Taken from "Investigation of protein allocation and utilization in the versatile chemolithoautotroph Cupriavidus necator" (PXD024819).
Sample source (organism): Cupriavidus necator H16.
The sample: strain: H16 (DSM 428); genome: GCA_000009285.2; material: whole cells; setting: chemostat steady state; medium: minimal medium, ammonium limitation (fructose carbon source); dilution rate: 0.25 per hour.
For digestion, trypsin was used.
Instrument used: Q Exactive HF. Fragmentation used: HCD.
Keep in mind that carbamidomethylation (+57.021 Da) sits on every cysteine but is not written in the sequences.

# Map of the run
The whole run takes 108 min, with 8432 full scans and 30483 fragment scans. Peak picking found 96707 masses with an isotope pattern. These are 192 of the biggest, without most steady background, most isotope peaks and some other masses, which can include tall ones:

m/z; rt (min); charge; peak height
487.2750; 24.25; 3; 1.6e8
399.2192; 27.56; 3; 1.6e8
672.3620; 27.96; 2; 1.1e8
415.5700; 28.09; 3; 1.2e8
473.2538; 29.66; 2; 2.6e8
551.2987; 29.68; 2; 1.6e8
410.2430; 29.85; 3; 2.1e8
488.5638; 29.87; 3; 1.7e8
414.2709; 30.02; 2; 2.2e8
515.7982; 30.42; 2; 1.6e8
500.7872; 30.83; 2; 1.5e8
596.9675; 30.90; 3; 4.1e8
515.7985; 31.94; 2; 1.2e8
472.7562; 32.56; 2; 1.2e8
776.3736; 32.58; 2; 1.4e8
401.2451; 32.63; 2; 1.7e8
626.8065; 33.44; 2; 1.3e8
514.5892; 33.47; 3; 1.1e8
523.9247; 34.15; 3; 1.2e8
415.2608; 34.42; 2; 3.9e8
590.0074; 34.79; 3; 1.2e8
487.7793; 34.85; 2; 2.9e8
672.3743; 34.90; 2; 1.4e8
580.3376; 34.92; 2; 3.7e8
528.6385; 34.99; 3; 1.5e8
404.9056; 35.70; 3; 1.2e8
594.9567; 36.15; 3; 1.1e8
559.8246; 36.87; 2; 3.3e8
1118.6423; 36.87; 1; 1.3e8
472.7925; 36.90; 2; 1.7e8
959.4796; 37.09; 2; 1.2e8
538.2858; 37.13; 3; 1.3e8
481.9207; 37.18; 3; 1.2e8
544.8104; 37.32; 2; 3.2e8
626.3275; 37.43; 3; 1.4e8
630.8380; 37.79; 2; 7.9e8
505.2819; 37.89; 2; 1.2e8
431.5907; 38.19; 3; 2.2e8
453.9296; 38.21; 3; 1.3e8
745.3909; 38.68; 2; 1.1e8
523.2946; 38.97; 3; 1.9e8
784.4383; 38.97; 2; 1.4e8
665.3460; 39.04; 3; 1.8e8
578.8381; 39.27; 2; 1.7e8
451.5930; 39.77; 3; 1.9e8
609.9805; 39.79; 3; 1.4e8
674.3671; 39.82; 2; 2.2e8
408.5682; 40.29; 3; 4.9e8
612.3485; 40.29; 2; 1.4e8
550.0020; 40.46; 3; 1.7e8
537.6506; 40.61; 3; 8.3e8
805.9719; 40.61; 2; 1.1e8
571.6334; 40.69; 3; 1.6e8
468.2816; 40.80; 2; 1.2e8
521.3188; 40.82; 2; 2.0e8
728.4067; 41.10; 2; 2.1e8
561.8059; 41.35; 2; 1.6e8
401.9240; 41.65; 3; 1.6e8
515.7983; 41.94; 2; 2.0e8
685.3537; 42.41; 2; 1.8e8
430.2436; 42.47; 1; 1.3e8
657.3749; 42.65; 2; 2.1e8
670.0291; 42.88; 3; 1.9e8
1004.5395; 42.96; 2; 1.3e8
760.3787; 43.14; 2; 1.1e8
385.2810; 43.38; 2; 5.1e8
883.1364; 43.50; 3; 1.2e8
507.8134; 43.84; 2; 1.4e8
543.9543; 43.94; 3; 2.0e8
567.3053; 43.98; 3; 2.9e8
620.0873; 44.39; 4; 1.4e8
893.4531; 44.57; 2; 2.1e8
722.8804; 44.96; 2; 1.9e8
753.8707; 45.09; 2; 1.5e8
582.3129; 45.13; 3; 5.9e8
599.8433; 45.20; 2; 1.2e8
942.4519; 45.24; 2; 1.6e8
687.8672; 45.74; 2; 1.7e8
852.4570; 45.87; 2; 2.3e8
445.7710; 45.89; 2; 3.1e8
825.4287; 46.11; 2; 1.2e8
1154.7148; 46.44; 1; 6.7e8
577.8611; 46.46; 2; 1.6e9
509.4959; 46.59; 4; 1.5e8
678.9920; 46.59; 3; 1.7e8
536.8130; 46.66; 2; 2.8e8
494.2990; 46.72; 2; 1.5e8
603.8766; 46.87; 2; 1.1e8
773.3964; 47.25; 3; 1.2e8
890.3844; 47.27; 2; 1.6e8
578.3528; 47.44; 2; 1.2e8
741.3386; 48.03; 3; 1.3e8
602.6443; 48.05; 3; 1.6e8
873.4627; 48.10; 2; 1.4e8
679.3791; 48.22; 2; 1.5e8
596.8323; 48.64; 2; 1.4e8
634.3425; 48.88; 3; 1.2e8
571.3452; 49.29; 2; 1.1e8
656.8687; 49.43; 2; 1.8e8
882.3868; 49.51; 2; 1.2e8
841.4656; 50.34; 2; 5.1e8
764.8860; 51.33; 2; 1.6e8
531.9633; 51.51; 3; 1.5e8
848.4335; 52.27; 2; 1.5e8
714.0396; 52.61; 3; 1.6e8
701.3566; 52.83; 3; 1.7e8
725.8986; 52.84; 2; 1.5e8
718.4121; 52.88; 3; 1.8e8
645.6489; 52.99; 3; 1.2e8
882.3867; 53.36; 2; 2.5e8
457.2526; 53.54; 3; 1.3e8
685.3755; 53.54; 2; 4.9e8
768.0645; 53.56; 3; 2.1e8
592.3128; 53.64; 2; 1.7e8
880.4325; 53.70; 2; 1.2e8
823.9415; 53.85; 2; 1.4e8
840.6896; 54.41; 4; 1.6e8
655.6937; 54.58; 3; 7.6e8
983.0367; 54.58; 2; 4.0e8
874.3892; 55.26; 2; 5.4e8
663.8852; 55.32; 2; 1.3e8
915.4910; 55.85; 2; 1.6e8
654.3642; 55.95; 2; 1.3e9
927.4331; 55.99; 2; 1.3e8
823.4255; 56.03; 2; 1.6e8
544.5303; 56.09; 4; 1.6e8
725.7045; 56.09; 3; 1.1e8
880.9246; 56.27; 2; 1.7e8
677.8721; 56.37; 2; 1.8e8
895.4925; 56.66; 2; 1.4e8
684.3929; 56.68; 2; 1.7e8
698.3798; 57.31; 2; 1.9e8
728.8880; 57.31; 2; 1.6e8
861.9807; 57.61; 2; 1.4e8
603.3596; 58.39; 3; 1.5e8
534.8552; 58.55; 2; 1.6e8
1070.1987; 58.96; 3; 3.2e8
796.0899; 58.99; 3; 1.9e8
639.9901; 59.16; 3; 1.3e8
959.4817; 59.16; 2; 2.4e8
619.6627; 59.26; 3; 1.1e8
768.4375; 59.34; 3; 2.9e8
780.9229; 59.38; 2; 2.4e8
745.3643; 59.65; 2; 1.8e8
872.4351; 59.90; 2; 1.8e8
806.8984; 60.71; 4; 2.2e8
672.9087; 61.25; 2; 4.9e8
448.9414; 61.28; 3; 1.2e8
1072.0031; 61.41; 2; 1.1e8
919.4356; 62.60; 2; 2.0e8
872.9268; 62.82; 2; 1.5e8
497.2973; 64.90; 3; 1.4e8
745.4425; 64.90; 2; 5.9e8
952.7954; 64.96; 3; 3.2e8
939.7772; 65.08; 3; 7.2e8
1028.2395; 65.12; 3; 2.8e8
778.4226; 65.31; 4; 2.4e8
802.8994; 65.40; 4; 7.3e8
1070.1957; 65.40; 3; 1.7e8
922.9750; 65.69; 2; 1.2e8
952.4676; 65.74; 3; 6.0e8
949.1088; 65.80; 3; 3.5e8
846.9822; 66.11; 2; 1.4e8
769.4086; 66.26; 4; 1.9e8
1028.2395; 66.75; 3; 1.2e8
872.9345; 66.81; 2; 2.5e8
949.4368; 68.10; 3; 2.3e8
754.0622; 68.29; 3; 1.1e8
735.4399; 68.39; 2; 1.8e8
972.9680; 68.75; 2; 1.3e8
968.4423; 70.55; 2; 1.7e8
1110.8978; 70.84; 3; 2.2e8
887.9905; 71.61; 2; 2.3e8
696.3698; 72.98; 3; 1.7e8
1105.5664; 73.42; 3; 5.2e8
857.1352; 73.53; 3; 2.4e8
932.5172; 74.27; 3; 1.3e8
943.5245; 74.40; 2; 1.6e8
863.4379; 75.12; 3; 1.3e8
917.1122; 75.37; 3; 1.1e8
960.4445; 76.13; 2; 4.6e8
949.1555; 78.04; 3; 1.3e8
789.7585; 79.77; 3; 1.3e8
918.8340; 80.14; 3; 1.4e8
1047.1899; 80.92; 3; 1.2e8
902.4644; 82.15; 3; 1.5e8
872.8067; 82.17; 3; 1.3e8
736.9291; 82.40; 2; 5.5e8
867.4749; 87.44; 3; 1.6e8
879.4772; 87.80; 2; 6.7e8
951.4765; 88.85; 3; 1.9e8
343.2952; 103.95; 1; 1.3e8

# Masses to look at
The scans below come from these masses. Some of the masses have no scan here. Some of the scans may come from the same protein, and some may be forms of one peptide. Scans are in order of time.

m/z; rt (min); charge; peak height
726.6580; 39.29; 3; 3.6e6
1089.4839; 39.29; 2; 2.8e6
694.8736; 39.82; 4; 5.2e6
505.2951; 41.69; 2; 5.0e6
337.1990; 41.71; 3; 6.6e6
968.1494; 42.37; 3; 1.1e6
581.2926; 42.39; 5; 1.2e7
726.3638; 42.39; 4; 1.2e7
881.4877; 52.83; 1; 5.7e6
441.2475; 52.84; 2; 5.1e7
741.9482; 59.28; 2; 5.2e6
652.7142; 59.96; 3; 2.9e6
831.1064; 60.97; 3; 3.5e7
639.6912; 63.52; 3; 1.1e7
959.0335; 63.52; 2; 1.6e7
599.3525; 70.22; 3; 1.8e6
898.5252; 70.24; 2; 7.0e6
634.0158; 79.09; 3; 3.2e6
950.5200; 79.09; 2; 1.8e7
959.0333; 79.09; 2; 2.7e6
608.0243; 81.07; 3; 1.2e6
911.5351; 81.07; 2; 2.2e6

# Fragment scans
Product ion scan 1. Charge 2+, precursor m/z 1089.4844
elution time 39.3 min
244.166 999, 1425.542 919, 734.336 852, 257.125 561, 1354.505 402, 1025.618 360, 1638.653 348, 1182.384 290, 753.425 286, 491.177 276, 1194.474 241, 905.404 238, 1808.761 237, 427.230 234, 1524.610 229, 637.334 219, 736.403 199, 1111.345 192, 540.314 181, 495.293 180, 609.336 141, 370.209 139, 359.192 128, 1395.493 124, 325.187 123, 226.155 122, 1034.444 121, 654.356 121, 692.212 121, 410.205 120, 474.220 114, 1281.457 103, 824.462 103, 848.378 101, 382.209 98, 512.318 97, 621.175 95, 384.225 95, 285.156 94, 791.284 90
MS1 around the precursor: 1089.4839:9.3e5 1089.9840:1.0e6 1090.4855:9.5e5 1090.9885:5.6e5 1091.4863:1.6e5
Top hit: AGQLGLNVACCEGNPYDDPK, probability 99%
Source protein: Dihydrolipoyl dehydrogenase (odhL, P52992)
Annotation: 226.155 is y2-18, 244.166 is y2, 257.125 is b3, 285.156 is GLN internal, 359.192 is y3, 370.209 is b4, 384.225 is GLNV internal, 410.205 is b5-17, 427.230 is b5, 474.220 is y4, 491.177 is VACC internal, 512.318 is a6, 540.314 is b6, 637.334 is b7-17, 654.356 is b7, 734.336 is y6, 736.403 is b8-17, 753.425 is b8, 824.462 is b9, 848.378 is y7, 905.404 is y8, 1034.444 is y9, 1194.474 is y10, 1354.505 is y11, 1425.542 is y12, 1524.610 is y13, 1638.653 is y14, 1808.761 is y16

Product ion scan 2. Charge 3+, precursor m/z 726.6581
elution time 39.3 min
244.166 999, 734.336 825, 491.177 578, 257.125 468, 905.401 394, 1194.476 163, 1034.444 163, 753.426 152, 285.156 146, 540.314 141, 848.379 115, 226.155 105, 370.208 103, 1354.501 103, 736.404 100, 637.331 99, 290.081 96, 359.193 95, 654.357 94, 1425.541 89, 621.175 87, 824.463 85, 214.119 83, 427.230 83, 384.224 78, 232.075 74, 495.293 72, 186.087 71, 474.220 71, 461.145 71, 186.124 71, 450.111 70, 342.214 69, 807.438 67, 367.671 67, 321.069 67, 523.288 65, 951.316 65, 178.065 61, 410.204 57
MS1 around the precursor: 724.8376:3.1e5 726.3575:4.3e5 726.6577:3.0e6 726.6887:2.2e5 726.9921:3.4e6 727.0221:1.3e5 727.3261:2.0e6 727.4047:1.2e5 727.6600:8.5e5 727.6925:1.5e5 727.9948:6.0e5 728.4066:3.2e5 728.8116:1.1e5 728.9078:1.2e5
The same neutral mass as scan 1, at another charge and at about the same time. The peaks in common include that scan's y4, y6, y7, y8, y9, y10, y11 and y12.
Top hit: AGQLGLNVACCEGNPYDDPK, probability 99%
Source protein: Dihydrolipoyl dehydrogenase (odhL, P52992)
Annotation: 186.087 is GQ internal, 186.124 is NV-28 internal, 214.119 is NV internal, 226.155 is y2-18, 232.075 is AC internal, 244.166 is y2, 257.125 is b3, 285.156 is GLN internal, 290.081 is CE internal, 321.069 is CC internal, 342.214 is a4, 359.193 is y3, 367.671 is y6^2+, 370.208 is b4, 384.224 is GLNV internal, 410.204 is b5-17, 427.230 is b5, 450.111 is CCE internal, 461.145 is CEGN internal, 474.220 is y4, 491.177 is VACC internal, 523.288 is b6-17, 540.314 is b6, 637.331 is b7-17, 654.357 is b7, 734.336 is y6, 736.404 is b8-17, 753.426 is b8, 807.438 is b9-17, 824.463 is b9, 848.379 is y7, 905.401 is y8, 1034.444 is y9, 1194.476 is y10, 1354.501 is y11, 1425.541 is y12

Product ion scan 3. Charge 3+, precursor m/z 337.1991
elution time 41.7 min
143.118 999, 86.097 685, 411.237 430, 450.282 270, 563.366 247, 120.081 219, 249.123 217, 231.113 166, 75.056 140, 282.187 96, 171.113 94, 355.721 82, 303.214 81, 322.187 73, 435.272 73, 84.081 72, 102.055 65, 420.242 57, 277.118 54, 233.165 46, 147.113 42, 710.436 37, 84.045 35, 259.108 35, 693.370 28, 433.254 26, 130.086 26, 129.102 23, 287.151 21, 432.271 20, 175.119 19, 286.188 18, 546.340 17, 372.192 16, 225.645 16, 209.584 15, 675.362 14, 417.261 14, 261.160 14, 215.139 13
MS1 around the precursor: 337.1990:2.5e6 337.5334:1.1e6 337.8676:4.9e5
Top hit: GIEFLFRK, probability 99%
Source protein: Dihydrolipoyl dehydrogenase (odhL, P52992)
Annotation: 84.045 is immonium E-18, 84.081 is immonium K-17, 86.097 is immonium L/I, 102.055 is immonium E, 120.081 is immonium F, 129.102 is y1-18, 130.086 is y1-17, 143.118 is a2, 147.113 is y1, 171.113 is b2, 225.645 is y3^2+, 233.165 is FL-28 internal, 249.123 is EF-28 internal, 259.108 is EF-18 internal, 261.160 is FL internal, 277.118 is EF internal, 282.187 is y4^2+, 286.188 is y2-17, 303.214 is y2, 355.721 is y5^2+, 411.237 is y6-18^2+, 417.261 is LFR internal, 420.242 is y6^2+, 432.271 is y3-18, 433.254 is y3-17, 450.282 is y3, 546.340 is y4-17, 563.366 is y4, 710.436 is y5

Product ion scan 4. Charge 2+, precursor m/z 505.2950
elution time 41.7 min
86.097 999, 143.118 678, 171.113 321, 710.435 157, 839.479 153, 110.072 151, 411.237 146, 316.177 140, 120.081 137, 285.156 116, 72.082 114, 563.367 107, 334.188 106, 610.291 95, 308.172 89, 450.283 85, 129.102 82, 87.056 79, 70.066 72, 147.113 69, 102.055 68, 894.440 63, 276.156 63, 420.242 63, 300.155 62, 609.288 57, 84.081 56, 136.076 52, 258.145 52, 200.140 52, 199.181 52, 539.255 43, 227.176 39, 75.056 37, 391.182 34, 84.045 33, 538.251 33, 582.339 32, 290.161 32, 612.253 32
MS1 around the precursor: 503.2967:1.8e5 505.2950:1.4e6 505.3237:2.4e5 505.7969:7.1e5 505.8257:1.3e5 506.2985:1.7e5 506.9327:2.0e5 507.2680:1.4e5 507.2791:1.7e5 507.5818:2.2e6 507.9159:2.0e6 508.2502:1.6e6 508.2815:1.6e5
Same neutral mass as scan 3, at another charge and at about the same time. Shared peaks include scan 3's b2, y1, y3, y4, y5 and y6^2+.
Top hit: GIEFLFRK, probability 99%
Source protein: Dihydrolipoyl dehydrogenase (odhL, P52992)
Annotation: 84.045 is immonium E-18, 84.081 is immonium K-17, 86.097 is immonium L/I, 102.055 is immonium E, 120.081 is immonium F, 129.102 is y1-18, 143.118 is a2, 147.113 is y1, 171.113 is b2, 300.155 is b3, 411.237 is y6-18^2+, 420.242 is y6^2+, 450.283 is y3, 563.367 is y4, 710.435 is y5, 839.479 is y6

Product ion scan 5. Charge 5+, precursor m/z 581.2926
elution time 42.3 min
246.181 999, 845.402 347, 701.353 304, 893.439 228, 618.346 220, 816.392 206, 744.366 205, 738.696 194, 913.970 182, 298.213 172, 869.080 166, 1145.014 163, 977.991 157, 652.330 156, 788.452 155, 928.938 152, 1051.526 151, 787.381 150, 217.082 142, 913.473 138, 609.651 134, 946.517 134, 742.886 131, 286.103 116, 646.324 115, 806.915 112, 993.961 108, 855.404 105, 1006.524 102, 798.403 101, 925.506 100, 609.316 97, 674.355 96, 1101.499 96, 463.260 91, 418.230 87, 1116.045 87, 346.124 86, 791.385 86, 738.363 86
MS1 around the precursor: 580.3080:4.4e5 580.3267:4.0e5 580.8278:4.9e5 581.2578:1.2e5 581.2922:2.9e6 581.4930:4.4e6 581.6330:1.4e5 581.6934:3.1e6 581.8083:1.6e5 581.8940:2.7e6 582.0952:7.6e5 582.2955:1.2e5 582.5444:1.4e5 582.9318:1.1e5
Top hit: ALLASSEEFENVQHHLGDHGITVGDVK, probability 99%
Source protein: Dihydrolipoyl dehydrogenase (odhL, P52992)
Annotation: 217.082 is SE internal, 246.181 is y2, 298.213 is b3, 346.124 is SEE internal, 418.230 is y4, 463.260 is y9^2+, 609.316 is y17^3+, 609.651 is y17^3+ iso1, 618.346 is y6, 652.330 is y18^3+, 674.355 is y13^2+, 701.353 is y19^3+, 742.886 is y14^2+, 744.366 is y20^3+, 787.381 is y21^3+, 788.452 is y8, 798.403 is y15-17^2+, 806.915 is y15^2+, 816.392 is y22^3+, 845.402 is y23^3+, 869.080 is y24^3+, 913.473 is y17^2+, 913.970 is y17^2+ iso1, 925.506 is y9, 977.991 is y18^2+, 1051.526 is y19^2+, 1116.045 is y20^2+

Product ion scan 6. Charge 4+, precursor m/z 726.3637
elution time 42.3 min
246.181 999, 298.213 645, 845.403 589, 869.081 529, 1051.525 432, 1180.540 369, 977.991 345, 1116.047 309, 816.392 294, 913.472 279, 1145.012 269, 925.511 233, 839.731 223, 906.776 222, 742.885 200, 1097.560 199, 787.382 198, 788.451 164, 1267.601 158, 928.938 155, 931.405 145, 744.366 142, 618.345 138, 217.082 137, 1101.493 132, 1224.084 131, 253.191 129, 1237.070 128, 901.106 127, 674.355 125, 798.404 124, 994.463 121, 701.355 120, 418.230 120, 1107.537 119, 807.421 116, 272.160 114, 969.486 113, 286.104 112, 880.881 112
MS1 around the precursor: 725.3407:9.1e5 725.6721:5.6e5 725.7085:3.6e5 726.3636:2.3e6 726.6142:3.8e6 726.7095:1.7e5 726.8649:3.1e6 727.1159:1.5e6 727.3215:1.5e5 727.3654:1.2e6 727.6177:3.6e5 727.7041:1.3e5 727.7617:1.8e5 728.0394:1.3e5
The same neutral mass as scan 5, at another charge and at about the same time. Shared peaks include scan 5's y19^2+, y19^3+, y20^2+, y20^3+, y21^3+, y22^3+, y23^3+ and y24^3+.
Top hit: ALLASSEEFENVQHHLGDHGITVGDVK, probability 99%
Source protein: Dihydrolipoyl dehydrogenase (odhL, P52992)
Annotation: 217.082 is SE internal, 246.181 is y2, 272.160 is LAS internal, 298.213 is b3, 418.230 is y4, 618.345 is y6, 674.355 is y13^2+, 701.355 is y19^3+, 742.885 is y14^2+, 744.366 is y20^3+, 787.382 is y21^3+, 788.451 is y8, 798.404 is y15-17^2+, 816.392 is y22^3+, 845.403 is y23^3+, 869.081 is y24^3+, 906.776 is y25^3+, 913.472 is y17^2+, 925.511 is y9, 969.486 is y18-17^2+, 977.991 is y18^2+, 1051.525 is y19^2+, 1097.560 is y11, 1107.537 is y20-17^2+, 1116.047 is y20^2+, 1224.084 is y22^2+, 1267.601 is y23^2+

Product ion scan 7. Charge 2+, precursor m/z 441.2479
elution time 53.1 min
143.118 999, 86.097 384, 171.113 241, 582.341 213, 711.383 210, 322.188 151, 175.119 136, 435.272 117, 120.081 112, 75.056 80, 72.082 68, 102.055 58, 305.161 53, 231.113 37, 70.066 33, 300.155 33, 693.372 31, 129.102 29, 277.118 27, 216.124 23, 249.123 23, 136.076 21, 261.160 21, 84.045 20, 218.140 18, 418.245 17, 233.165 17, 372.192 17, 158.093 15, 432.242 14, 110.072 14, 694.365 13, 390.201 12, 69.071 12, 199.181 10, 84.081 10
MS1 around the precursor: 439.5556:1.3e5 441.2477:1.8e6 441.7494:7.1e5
Against scan 4, the neutral mass is about 128.09 Da lighter. Recurring here: that scan's b2 and b3. Shifted by that mass: that scan's y3 to 322.188 (y2 here), y4 to 435.272 (y3 here), y5 to 582.341 (y4 here), y6 to 711.383 (y5 here).
Top hit: GIEFLFR, probability 99%
Source protein: Dihydrolipoyl dehydrogenase (odhL, P52992)
Annotation: 84.045 is immonium E-18, 86.097 is immonium L/I, 102.055 is immonium E, 120.081 is immonium F, 143.118 is a2, 158.093 is y1-17, 171.113 is b2, 175.119 is y1, 233.165 is FL-28 internal, 249.123 is EF-28 internal, 261.160 is FL internal, 277.118 is EF internal, 300.155 is b3, 305.161 is y2-17, 322.188 is y2, 372.192 is IEF-18 internal, 390.201 is IEF internal, 418.245 is y3-17, 432.242 is parent-18^2+, 435.272 is y3, 582.341 is y4, 693.372 is y5-18, 711.383 is y5

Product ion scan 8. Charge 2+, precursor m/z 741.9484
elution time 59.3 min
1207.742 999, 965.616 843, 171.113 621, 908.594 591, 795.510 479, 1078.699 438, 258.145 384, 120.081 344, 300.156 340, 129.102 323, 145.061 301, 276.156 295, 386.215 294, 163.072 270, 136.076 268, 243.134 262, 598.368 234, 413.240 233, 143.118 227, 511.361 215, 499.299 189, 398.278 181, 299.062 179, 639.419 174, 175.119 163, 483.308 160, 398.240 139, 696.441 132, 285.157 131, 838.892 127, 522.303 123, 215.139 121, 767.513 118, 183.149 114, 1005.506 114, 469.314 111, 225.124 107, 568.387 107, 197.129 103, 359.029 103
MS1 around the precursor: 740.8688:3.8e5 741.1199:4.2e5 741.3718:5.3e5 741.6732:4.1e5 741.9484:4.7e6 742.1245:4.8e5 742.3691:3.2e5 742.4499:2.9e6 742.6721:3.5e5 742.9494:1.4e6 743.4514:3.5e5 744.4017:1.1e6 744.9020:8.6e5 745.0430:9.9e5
Top hit: KLGVIGAGVIGLELGS, probability 99%
Source protein: Dihydrolipoyl dehydrogenase (odhL, P52992)
Annotation: 143.118 is LG-28 internal, 145.061 is y2-18, 163.072 is y2, 171.113 is LG internal, 215.139 is LE-28 internal, 225.124 is LE-18 internal, 243.134 is LE internal, 258.145 is y3-18, 276.156 is y3, 285.157 is GAGV internal, 300.156 is GLE internal, 398.278 is b4, 413.240 is IGLE internal, 483.308 is b11^2+, 511.361 is b5, 568.387 is b6, 639.419 is b7, 696.441 is b8, 767.513 is a9, 795.510 is b9, 908.594 is b10, 965.616 is b11, 1078.699 is b12, 1207.742 is b13

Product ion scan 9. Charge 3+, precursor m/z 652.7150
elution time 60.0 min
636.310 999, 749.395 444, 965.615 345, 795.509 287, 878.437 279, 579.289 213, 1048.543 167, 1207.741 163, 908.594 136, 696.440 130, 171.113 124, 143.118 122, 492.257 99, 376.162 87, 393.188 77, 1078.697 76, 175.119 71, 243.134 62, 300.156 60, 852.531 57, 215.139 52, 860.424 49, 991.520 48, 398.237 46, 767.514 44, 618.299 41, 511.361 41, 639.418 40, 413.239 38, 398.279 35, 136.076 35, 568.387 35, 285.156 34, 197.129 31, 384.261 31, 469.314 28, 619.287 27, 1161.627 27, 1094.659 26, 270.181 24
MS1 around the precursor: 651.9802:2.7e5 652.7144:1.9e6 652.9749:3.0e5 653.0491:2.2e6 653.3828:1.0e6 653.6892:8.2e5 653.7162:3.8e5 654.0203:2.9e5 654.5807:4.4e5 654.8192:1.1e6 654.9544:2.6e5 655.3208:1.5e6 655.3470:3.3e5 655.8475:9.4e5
Against scan 8, this peptide measures about 473.24 Da heavier. The peaks in common include scan 8's b6, b7, b8, b9, b10, b11, b12 and b13. Moved by the same mass: that scan's y2 to 636.310 (y5 here), y3 to 749.395 (y6 here).
Top hit: KLGVIGAGVIGLELGSVW[Dioxidation]R, probability 90%
Source protein: Dihydrolipoyl dehydrogenase (odhL, P52992)
Annotation: 143.118 is LG-28 internal, 171.113 is LG internal, 175.119 is y1, 215.139 is LE-28 internal, 243.134 is LE internal, 270.181 is LGV internal, 285.156 is GAGV internal, 300.156 is GLE internal, 376.162 is y2-17, 393.188 is y2, 398.279 is b4, 413.239 is IGLE internal, 492.257 is y3, 511.361 is b5, 568.387 is b6, 579.289 is y4, 618.299 is y5-18, 619.287 is y5-17, 636.310 is y5, 639.418 is b7, 696.440 is b8, 749.395 is y6, 767.514 is a9, 795.509 is b9, 860.424 is y7-18, 878.437 is y7, 908.594 is b10, 965.615 is b11, 991.520 is y8, 1048.543 is y9, 1078.697 is b12, 1161.627 is y10, 1207.741 is b13

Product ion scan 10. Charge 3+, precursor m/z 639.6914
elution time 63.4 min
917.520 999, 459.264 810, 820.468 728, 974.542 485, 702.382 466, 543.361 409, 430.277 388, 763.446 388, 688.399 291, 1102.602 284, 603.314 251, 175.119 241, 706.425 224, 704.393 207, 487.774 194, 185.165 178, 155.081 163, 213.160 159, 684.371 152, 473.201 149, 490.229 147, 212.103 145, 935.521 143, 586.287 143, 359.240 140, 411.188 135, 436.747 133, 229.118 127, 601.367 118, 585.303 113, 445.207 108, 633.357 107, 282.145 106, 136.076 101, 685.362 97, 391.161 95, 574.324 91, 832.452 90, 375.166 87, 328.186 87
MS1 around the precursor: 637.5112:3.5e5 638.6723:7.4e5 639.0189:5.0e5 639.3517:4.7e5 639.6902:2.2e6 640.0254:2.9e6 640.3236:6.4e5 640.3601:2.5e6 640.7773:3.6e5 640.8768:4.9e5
Top hit: QFDVLVIGAGPGGYIAAIR, probability 99%
Source protein: Dihydrolipoyl dehydrogenase (odhL, P52992)
Annotation: 136.076 is immonium Y, 155.081 is GP internal, 175.119 is y1, 185.165 is VL-28 internal, 212.103 is GPG internal, 213.160 is VL internal, 328.186 is DVL internal, 359.240 is y3, 375.166 is PGGY internal, 391.161 is b3, 430.277 is y4, 459.264 is y9^2+, 473.201 is b4-17, 487.774 is y10^2+, 490.229 is b4, 543.361 is y5, 585.303 is b5-18, 586.287 is b5-17, 603.314 is b5, 684.371 is b6-18, 685.362 is b6-17, 702.382 is b6, 706.425 is y6, 763.446 is y7, 820.468 is y8, 917.520 is y9, 974.542 is y10, 1102.602 is y12

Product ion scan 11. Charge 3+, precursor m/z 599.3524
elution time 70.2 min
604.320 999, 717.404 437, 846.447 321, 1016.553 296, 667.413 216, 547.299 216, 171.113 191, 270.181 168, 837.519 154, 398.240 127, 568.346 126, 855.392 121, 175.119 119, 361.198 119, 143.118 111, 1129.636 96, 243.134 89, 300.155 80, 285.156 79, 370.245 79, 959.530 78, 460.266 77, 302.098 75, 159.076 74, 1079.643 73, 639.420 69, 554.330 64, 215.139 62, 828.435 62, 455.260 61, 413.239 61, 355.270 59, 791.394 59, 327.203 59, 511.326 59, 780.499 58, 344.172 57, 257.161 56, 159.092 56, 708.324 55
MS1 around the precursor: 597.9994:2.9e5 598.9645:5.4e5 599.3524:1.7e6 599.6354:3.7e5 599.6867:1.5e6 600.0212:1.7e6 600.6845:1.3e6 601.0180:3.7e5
Top hit: LGVIGAGVIGLELGSVWR, probability 99%
Source protein: Dihydrolipoyl dehydrogenase (odhL, P52992)
Annotation: 143.118 is a2, 159.092 is immonium W, 171.113 is b2, 175.119 is y1, 215.139 is LE-28 internal, 243.134 is LE internal, 270.181 is b3, 285.156 is GAGV internal, 300.155 is GLE internal, 327.203 is GVIG internal, 344.172 is y2-17, 361.198 is y2, 413.239 is IGLE internal, 460.266 is y3, 511.326 is b6, 547.299 is y4, 568.346 is b7, 604.320 is y5, 639.420 is a8, 667.413 is b8, 717.404 is y6, 780.499 is b9, 828.435 is y7-18, 837.519 is b10, 846.447 is y7, 959.530 is y8, 1016.553 is y9, 1079.643 is b12, 1129.636 is y10

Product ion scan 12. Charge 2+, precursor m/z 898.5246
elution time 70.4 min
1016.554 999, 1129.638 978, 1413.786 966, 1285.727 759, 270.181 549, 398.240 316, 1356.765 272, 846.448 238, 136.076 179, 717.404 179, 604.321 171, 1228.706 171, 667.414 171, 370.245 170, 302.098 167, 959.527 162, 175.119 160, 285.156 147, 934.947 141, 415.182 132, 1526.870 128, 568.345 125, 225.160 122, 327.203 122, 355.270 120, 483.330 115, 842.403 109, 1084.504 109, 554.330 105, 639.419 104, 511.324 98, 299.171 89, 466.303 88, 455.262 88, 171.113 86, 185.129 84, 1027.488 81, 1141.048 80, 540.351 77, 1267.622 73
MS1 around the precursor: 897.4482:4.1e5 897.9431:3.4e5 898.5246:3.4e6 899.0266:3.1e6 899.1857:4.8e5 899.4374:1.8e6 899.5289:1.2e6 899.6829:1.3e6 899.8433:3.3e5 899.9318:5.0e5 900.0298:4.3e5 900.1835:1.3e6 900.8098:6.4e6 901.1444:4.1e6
The same neutral mass as scan 11, at another charge and at about the same time. Shared peaks include that scan's b8, y1, y5, y6, y7, y8, y9 and y10.
Top hit: LGVIGAGVIGLELGSVWR, probability 99%
Source protein: Dihydrolipoyl dehydrogenase (odhL, P52992)
Annotation: 171.113 is b2, 175.119 is y1, 270.181 is b3, 285.156 is GAGV internal, 299.171 is IGAG internal, 327.203 is GVIG internal, 483.330 is a6, 511.324 is b6, 540.351 is a7, 568.345 is b7, 604.321 is y5, 639.419 is a8, 667.414 is b8, 717.404 is y6, 846.448 is y7, 959.527 is y8, 1016.554 is y9, 1129.638 is y10, 1228.706 is y11, 1285.727 is y12, 1356.765 is y13, 1413.786 is y14, 1526.870 is y15

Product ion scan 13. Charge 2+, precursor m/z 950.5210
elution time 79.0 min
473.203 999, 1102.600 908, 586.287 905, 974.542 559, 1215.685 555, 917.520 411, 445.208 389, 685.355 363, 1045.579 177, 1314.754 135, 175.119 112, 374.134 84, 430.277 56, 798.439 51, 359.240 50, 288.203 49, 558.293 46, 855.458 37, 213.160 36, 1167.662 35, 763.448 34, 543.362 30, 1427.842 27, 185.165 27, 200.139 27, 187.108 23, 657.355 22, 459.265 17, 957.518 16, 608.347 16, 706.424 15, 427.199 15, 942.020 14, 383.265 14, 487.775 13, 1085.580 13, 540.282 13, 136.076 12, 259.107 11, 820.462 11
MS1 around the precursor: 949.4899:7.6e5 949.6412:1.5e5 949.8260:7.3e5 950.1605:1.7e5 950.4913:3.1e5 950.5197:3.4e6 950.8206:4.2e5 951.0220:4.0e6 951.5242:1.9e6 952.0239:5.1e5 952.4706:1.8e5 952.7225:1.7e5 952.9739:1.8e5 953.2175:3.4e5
Against scan 10, the neutral mass is about 17.02 Da lighter. Recurring here: that scan's y6, y7, y8, y9, y9^2+, y10, y10^2+ and y12. Moved by the same mass: that scan's b3 to 374.134, b4 to 473.203, b5 to 586.287, b6 to 685.355.
Top hit: [Gln->pyro-Glu]-QFDVLVIGAGPGGYIAAIR, probability 99%
Source protein: Dihydrolipoyl dehydrogenase (odhL, P52992)
Annotation: 136.076 is immonium Y, 175.119 is y1, 185.165 is VL-28 internal, 213.160 is VL internal, 259.107 is b2, 288.203 is y2, 359.240 is y3, 374.134 is b3, 383.265 is LVIG internal, 430.277 is y4, 445.208 is a4, 459.265 is y9^2+, 473.203 is b4, 487.775 is y10^2+, 543.362 is y5, 558.293 is a5, 586.287 is b5, 608.347 is y13^2+, 685.355 is b6, 706.424 is y6, 763.448 is y7, 798.439 is b7, 820.462 is y8, 855.458 is b8, 917.520 is y9, 957.518 is y10-17, 974.542 is y10, 1045.579 is y11, 1085.580 is y12-17, 1102.600 is y12, 1215.685 is y13, 1314.754 is y14, 1427.842 is y15

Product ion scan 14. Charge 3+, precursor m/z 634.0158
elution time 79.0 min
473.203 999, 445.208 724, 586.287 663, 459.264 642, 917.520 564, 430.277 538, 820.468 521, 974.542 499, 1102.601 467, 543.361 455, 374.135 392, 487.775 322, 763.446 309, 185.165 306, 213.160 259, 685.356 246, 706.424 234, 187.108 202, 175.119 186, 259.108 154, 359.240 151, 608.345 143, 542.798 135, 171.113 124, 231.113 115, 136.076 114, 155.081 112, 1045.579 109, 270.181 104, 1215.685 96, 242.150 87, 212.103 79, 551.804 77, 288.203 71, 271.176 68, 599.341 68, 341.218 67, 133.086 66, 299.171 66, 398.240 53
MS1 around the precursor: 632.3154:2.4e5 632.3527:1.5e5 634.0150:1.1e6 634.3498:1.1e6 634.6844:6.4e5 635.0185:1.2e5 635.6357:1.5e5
Same neutral mass as scan 13, at another charge and at about the same time. Shared peaks include scan 13's y9, y9^2+, y10, y10^2+, y11, y12, y13 and y13^2+.
Top hit: [Gln->pyro-Glu]-QFDVLVIGAGPGGYIAAIR, probability 99%
Source protein: Dihydrolipoyl dehydrogenase (odhL, P52992)
Annotation: 136.076 is immonium Y, 155.081 is GP internal, 171.113 is IG internal, 175.119 is y1, 185.165 is VL-28 internal, 212.103 is GPG internal, 213.160 is VL internal, 231.113 is a2, 242.150 is IGA internal, 259.108 is b2, 270.181 is VIG internal, 271.176 is y2-17, 288.203 is y2, 299.171 is IGAG internal, 341.218 is VIGA internal, 359.240 is y3, 374.135 is b3, 430.277 is y4, 445.208 is a4, 459.264 is y9^2+, 473.203 is b4, 487.775 is y10^2+, 543.361 is y5, 551.804 is y12^2+, 586.287 is b5, 608.345 is y13^2+, 685.356 is b6, 706.424 is y6, 763.446 is y7, 820.468 is y8, 917.520 is y9, 974.542 is y10, 1045.579 is y11, 1102.601 is y12, 1215.685 is y13

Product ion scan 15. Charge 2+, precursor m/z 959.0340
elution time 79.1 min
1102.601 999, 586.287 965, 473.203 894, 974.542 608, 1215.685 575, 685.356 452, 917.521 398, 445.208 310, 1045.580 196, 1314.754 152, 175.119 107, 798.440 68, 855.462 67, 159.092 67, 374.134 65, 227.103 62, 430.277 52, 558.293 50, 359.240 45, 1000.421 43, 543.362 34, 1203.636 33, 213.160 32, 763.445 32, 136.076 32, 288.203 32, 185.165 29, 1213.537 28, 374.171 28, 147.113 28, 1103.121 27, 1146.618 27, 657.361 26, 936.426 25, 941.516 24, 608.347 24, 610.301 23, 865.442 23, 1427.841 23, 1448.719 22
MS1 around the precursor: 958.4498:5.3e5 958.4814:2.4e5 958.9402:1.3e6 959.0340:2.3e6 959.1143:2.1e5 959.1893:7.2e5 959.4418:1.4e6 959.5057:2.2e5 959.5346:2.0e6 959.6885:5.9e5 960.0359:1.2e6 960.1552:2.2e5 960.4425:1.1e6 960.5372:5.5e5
The same neutral mass as scan 10, at another charge, but 16 min later. Recurring here: that scan's y1, y3, y4, y5, y7, y9, y10 and y12.
Top hit: QFDVLVIGAGPGGYIAAIR, probability 99%
Source protein: Dihydrolipoyl dehydrogenase (odhL, P52992)
Annotation: 136.076 is immonium Y, 175.119 is y1, 185.165 is VL-28 internal, 213.160 is VL internal, 288.203 is y2, 359.240 is y3, 374.134 is b3-17, 430.277 is y4, 473.203 is b4-17, 543.362 is y5, 586.287 is b5-17, 608.347 is y13^2+, 685.356 is b6-17, 763.445 is y7, 798.440 is b7-17, 855.462 is b8-17, 917.521 is y9, 974.542 is y10, 1045.580 is y11, 1102.601 is y12, 1215.685 is y13, 1314.754 is y14, 1427.841 is y15

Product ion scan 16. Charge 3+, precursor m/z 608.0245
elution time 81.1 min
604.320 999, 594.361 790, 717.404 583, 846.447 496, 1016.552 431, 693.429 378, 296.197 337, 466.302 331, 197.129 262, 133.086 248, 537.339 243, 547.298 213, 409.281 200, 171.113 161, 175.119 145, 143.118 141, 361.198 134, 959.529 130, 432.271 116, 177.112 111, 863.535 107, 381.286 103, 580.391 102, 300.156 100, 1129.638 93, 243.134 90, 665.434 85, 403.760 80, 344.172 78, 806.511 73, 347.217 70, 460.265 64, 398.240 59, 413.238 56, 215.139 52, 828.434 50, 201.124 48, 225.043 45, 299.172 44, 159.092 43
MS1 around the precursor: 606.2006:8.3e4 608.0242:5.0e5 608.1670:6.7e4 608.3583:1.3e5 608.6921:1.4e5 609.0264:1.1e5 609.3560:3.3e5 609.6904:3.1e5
Relative to scan 11, this peptide measures about 26.02 Da heavier. Recurring here: scan 11's y3, y4, y5, y6, y7, y8, y9 and y10. Moved by the same mass: that scan's b2 to 197.129, b3 to 296.197, b6 to 537.339, b7 to 594.361, b8 to 693.429.
Top hit: [Delta:H(2)C(2)]-LGVIGAGVIGLELGSVWR, probability 85%
Source protein: Dihydrolipoyl dehydrogenase (odhL, P52992)
Annotation: 143.118 is IG-28 internal, 159.092 is immonium W, 171.113 is IG internal, 175.119 is y1, 197.129 is b2, 215.139 is LE-28 internal, 243.134 is LE internal, 296.197 is b3, 299.172 is IGAG internal, 300.156 is GLE internal, 344.172 is y2-17, 361.198 is y2, 381.286 is a4, 409.281 is b4, 413.238 is IGLE internal, 460.265 is y3, 466.302 is b5, 537.339 is b6, 547.298 is y4, 594.361 is b7, 604.320 is y5, 665.434 is a8, 693.429 is b8, 717.404 is y6, 806.511 is b9, 828.434 is y7-18, 846.447 is y7, 863.535 is b10, 959.529 is y8, 1016.552 is y9, 1129.638 is y10

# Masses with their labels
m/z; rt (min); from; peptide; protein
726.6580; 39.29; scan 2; AGQLGLNVACCEGNPYDDPK; odhL
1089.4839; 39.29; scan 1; AGQLGLNVACCEGNPYDDPK; odhL
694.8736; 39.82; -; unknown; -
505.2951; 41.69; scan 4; GIEFLFRK; odhL
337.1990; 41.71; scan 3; GIEFLFRK; odhL
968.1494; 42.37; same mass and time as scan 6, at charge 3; ALLASSEEFENVQHHLGDHGITVGDVK; odhL
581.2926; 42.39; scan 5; ALLASSEEFENVQHHLGDHGITVGDVK; odhL
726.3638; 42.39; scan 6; ALLASSEEFENVQHHLGDHGITVGDVK; odhL
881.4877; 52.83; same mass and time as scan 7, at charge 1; GIEFLFR; odhL
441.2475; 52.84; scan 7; GIEFLFR; odhL
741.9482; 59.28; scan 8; KLGVIGAGVIGLELGS; odhL
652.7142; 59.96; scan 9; KLGVIGAGVIGLELGSVW[Dioxidation]R; odhL
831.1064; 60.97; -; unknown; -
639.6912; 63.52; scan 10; QFDVLVIGAGPGGYIAAIR; odhL
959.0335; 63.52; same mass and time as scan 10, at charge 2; QFDVLVIGAGPGGYIAAIR; odhL
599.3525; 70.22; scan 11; LGVIGAGVIGLELGSVWR; odhL
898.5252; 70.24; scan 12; LGVIGAGVIGLELGSVWR; odhL
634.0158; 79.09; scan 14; [Gln->pyro-Glu]-QFDVLVIGAGPGGYIAAIR; odhL
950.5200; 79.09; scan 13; [Gln->pyro-Glu]-QFDVLVIGAGPGGYIAAIR; odhL
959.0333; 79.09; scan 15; QFDVLVIGAGPGGYIAAIR; odhL
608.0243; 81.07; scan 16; [Delta:H(2)C(2)]-LGVIGAGVIGLELGSVWR; odhL
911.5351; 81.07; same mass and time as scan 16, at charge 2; [Delta:H(2)C(2)]-LGVIGAGVIGLELGSVWR; odhL

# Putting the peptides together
- Scans 1, 2, 3, 4, 5, 6, 7, 8, 9, 10, 11, 12, 13, 14, 15 and 16: 8 peptides of Dihydrolipoyl dehydrogenase (odhL, P52992). These scans cover residues 4-42, 61-87, 107-114 and 184-202 of its 474 residues.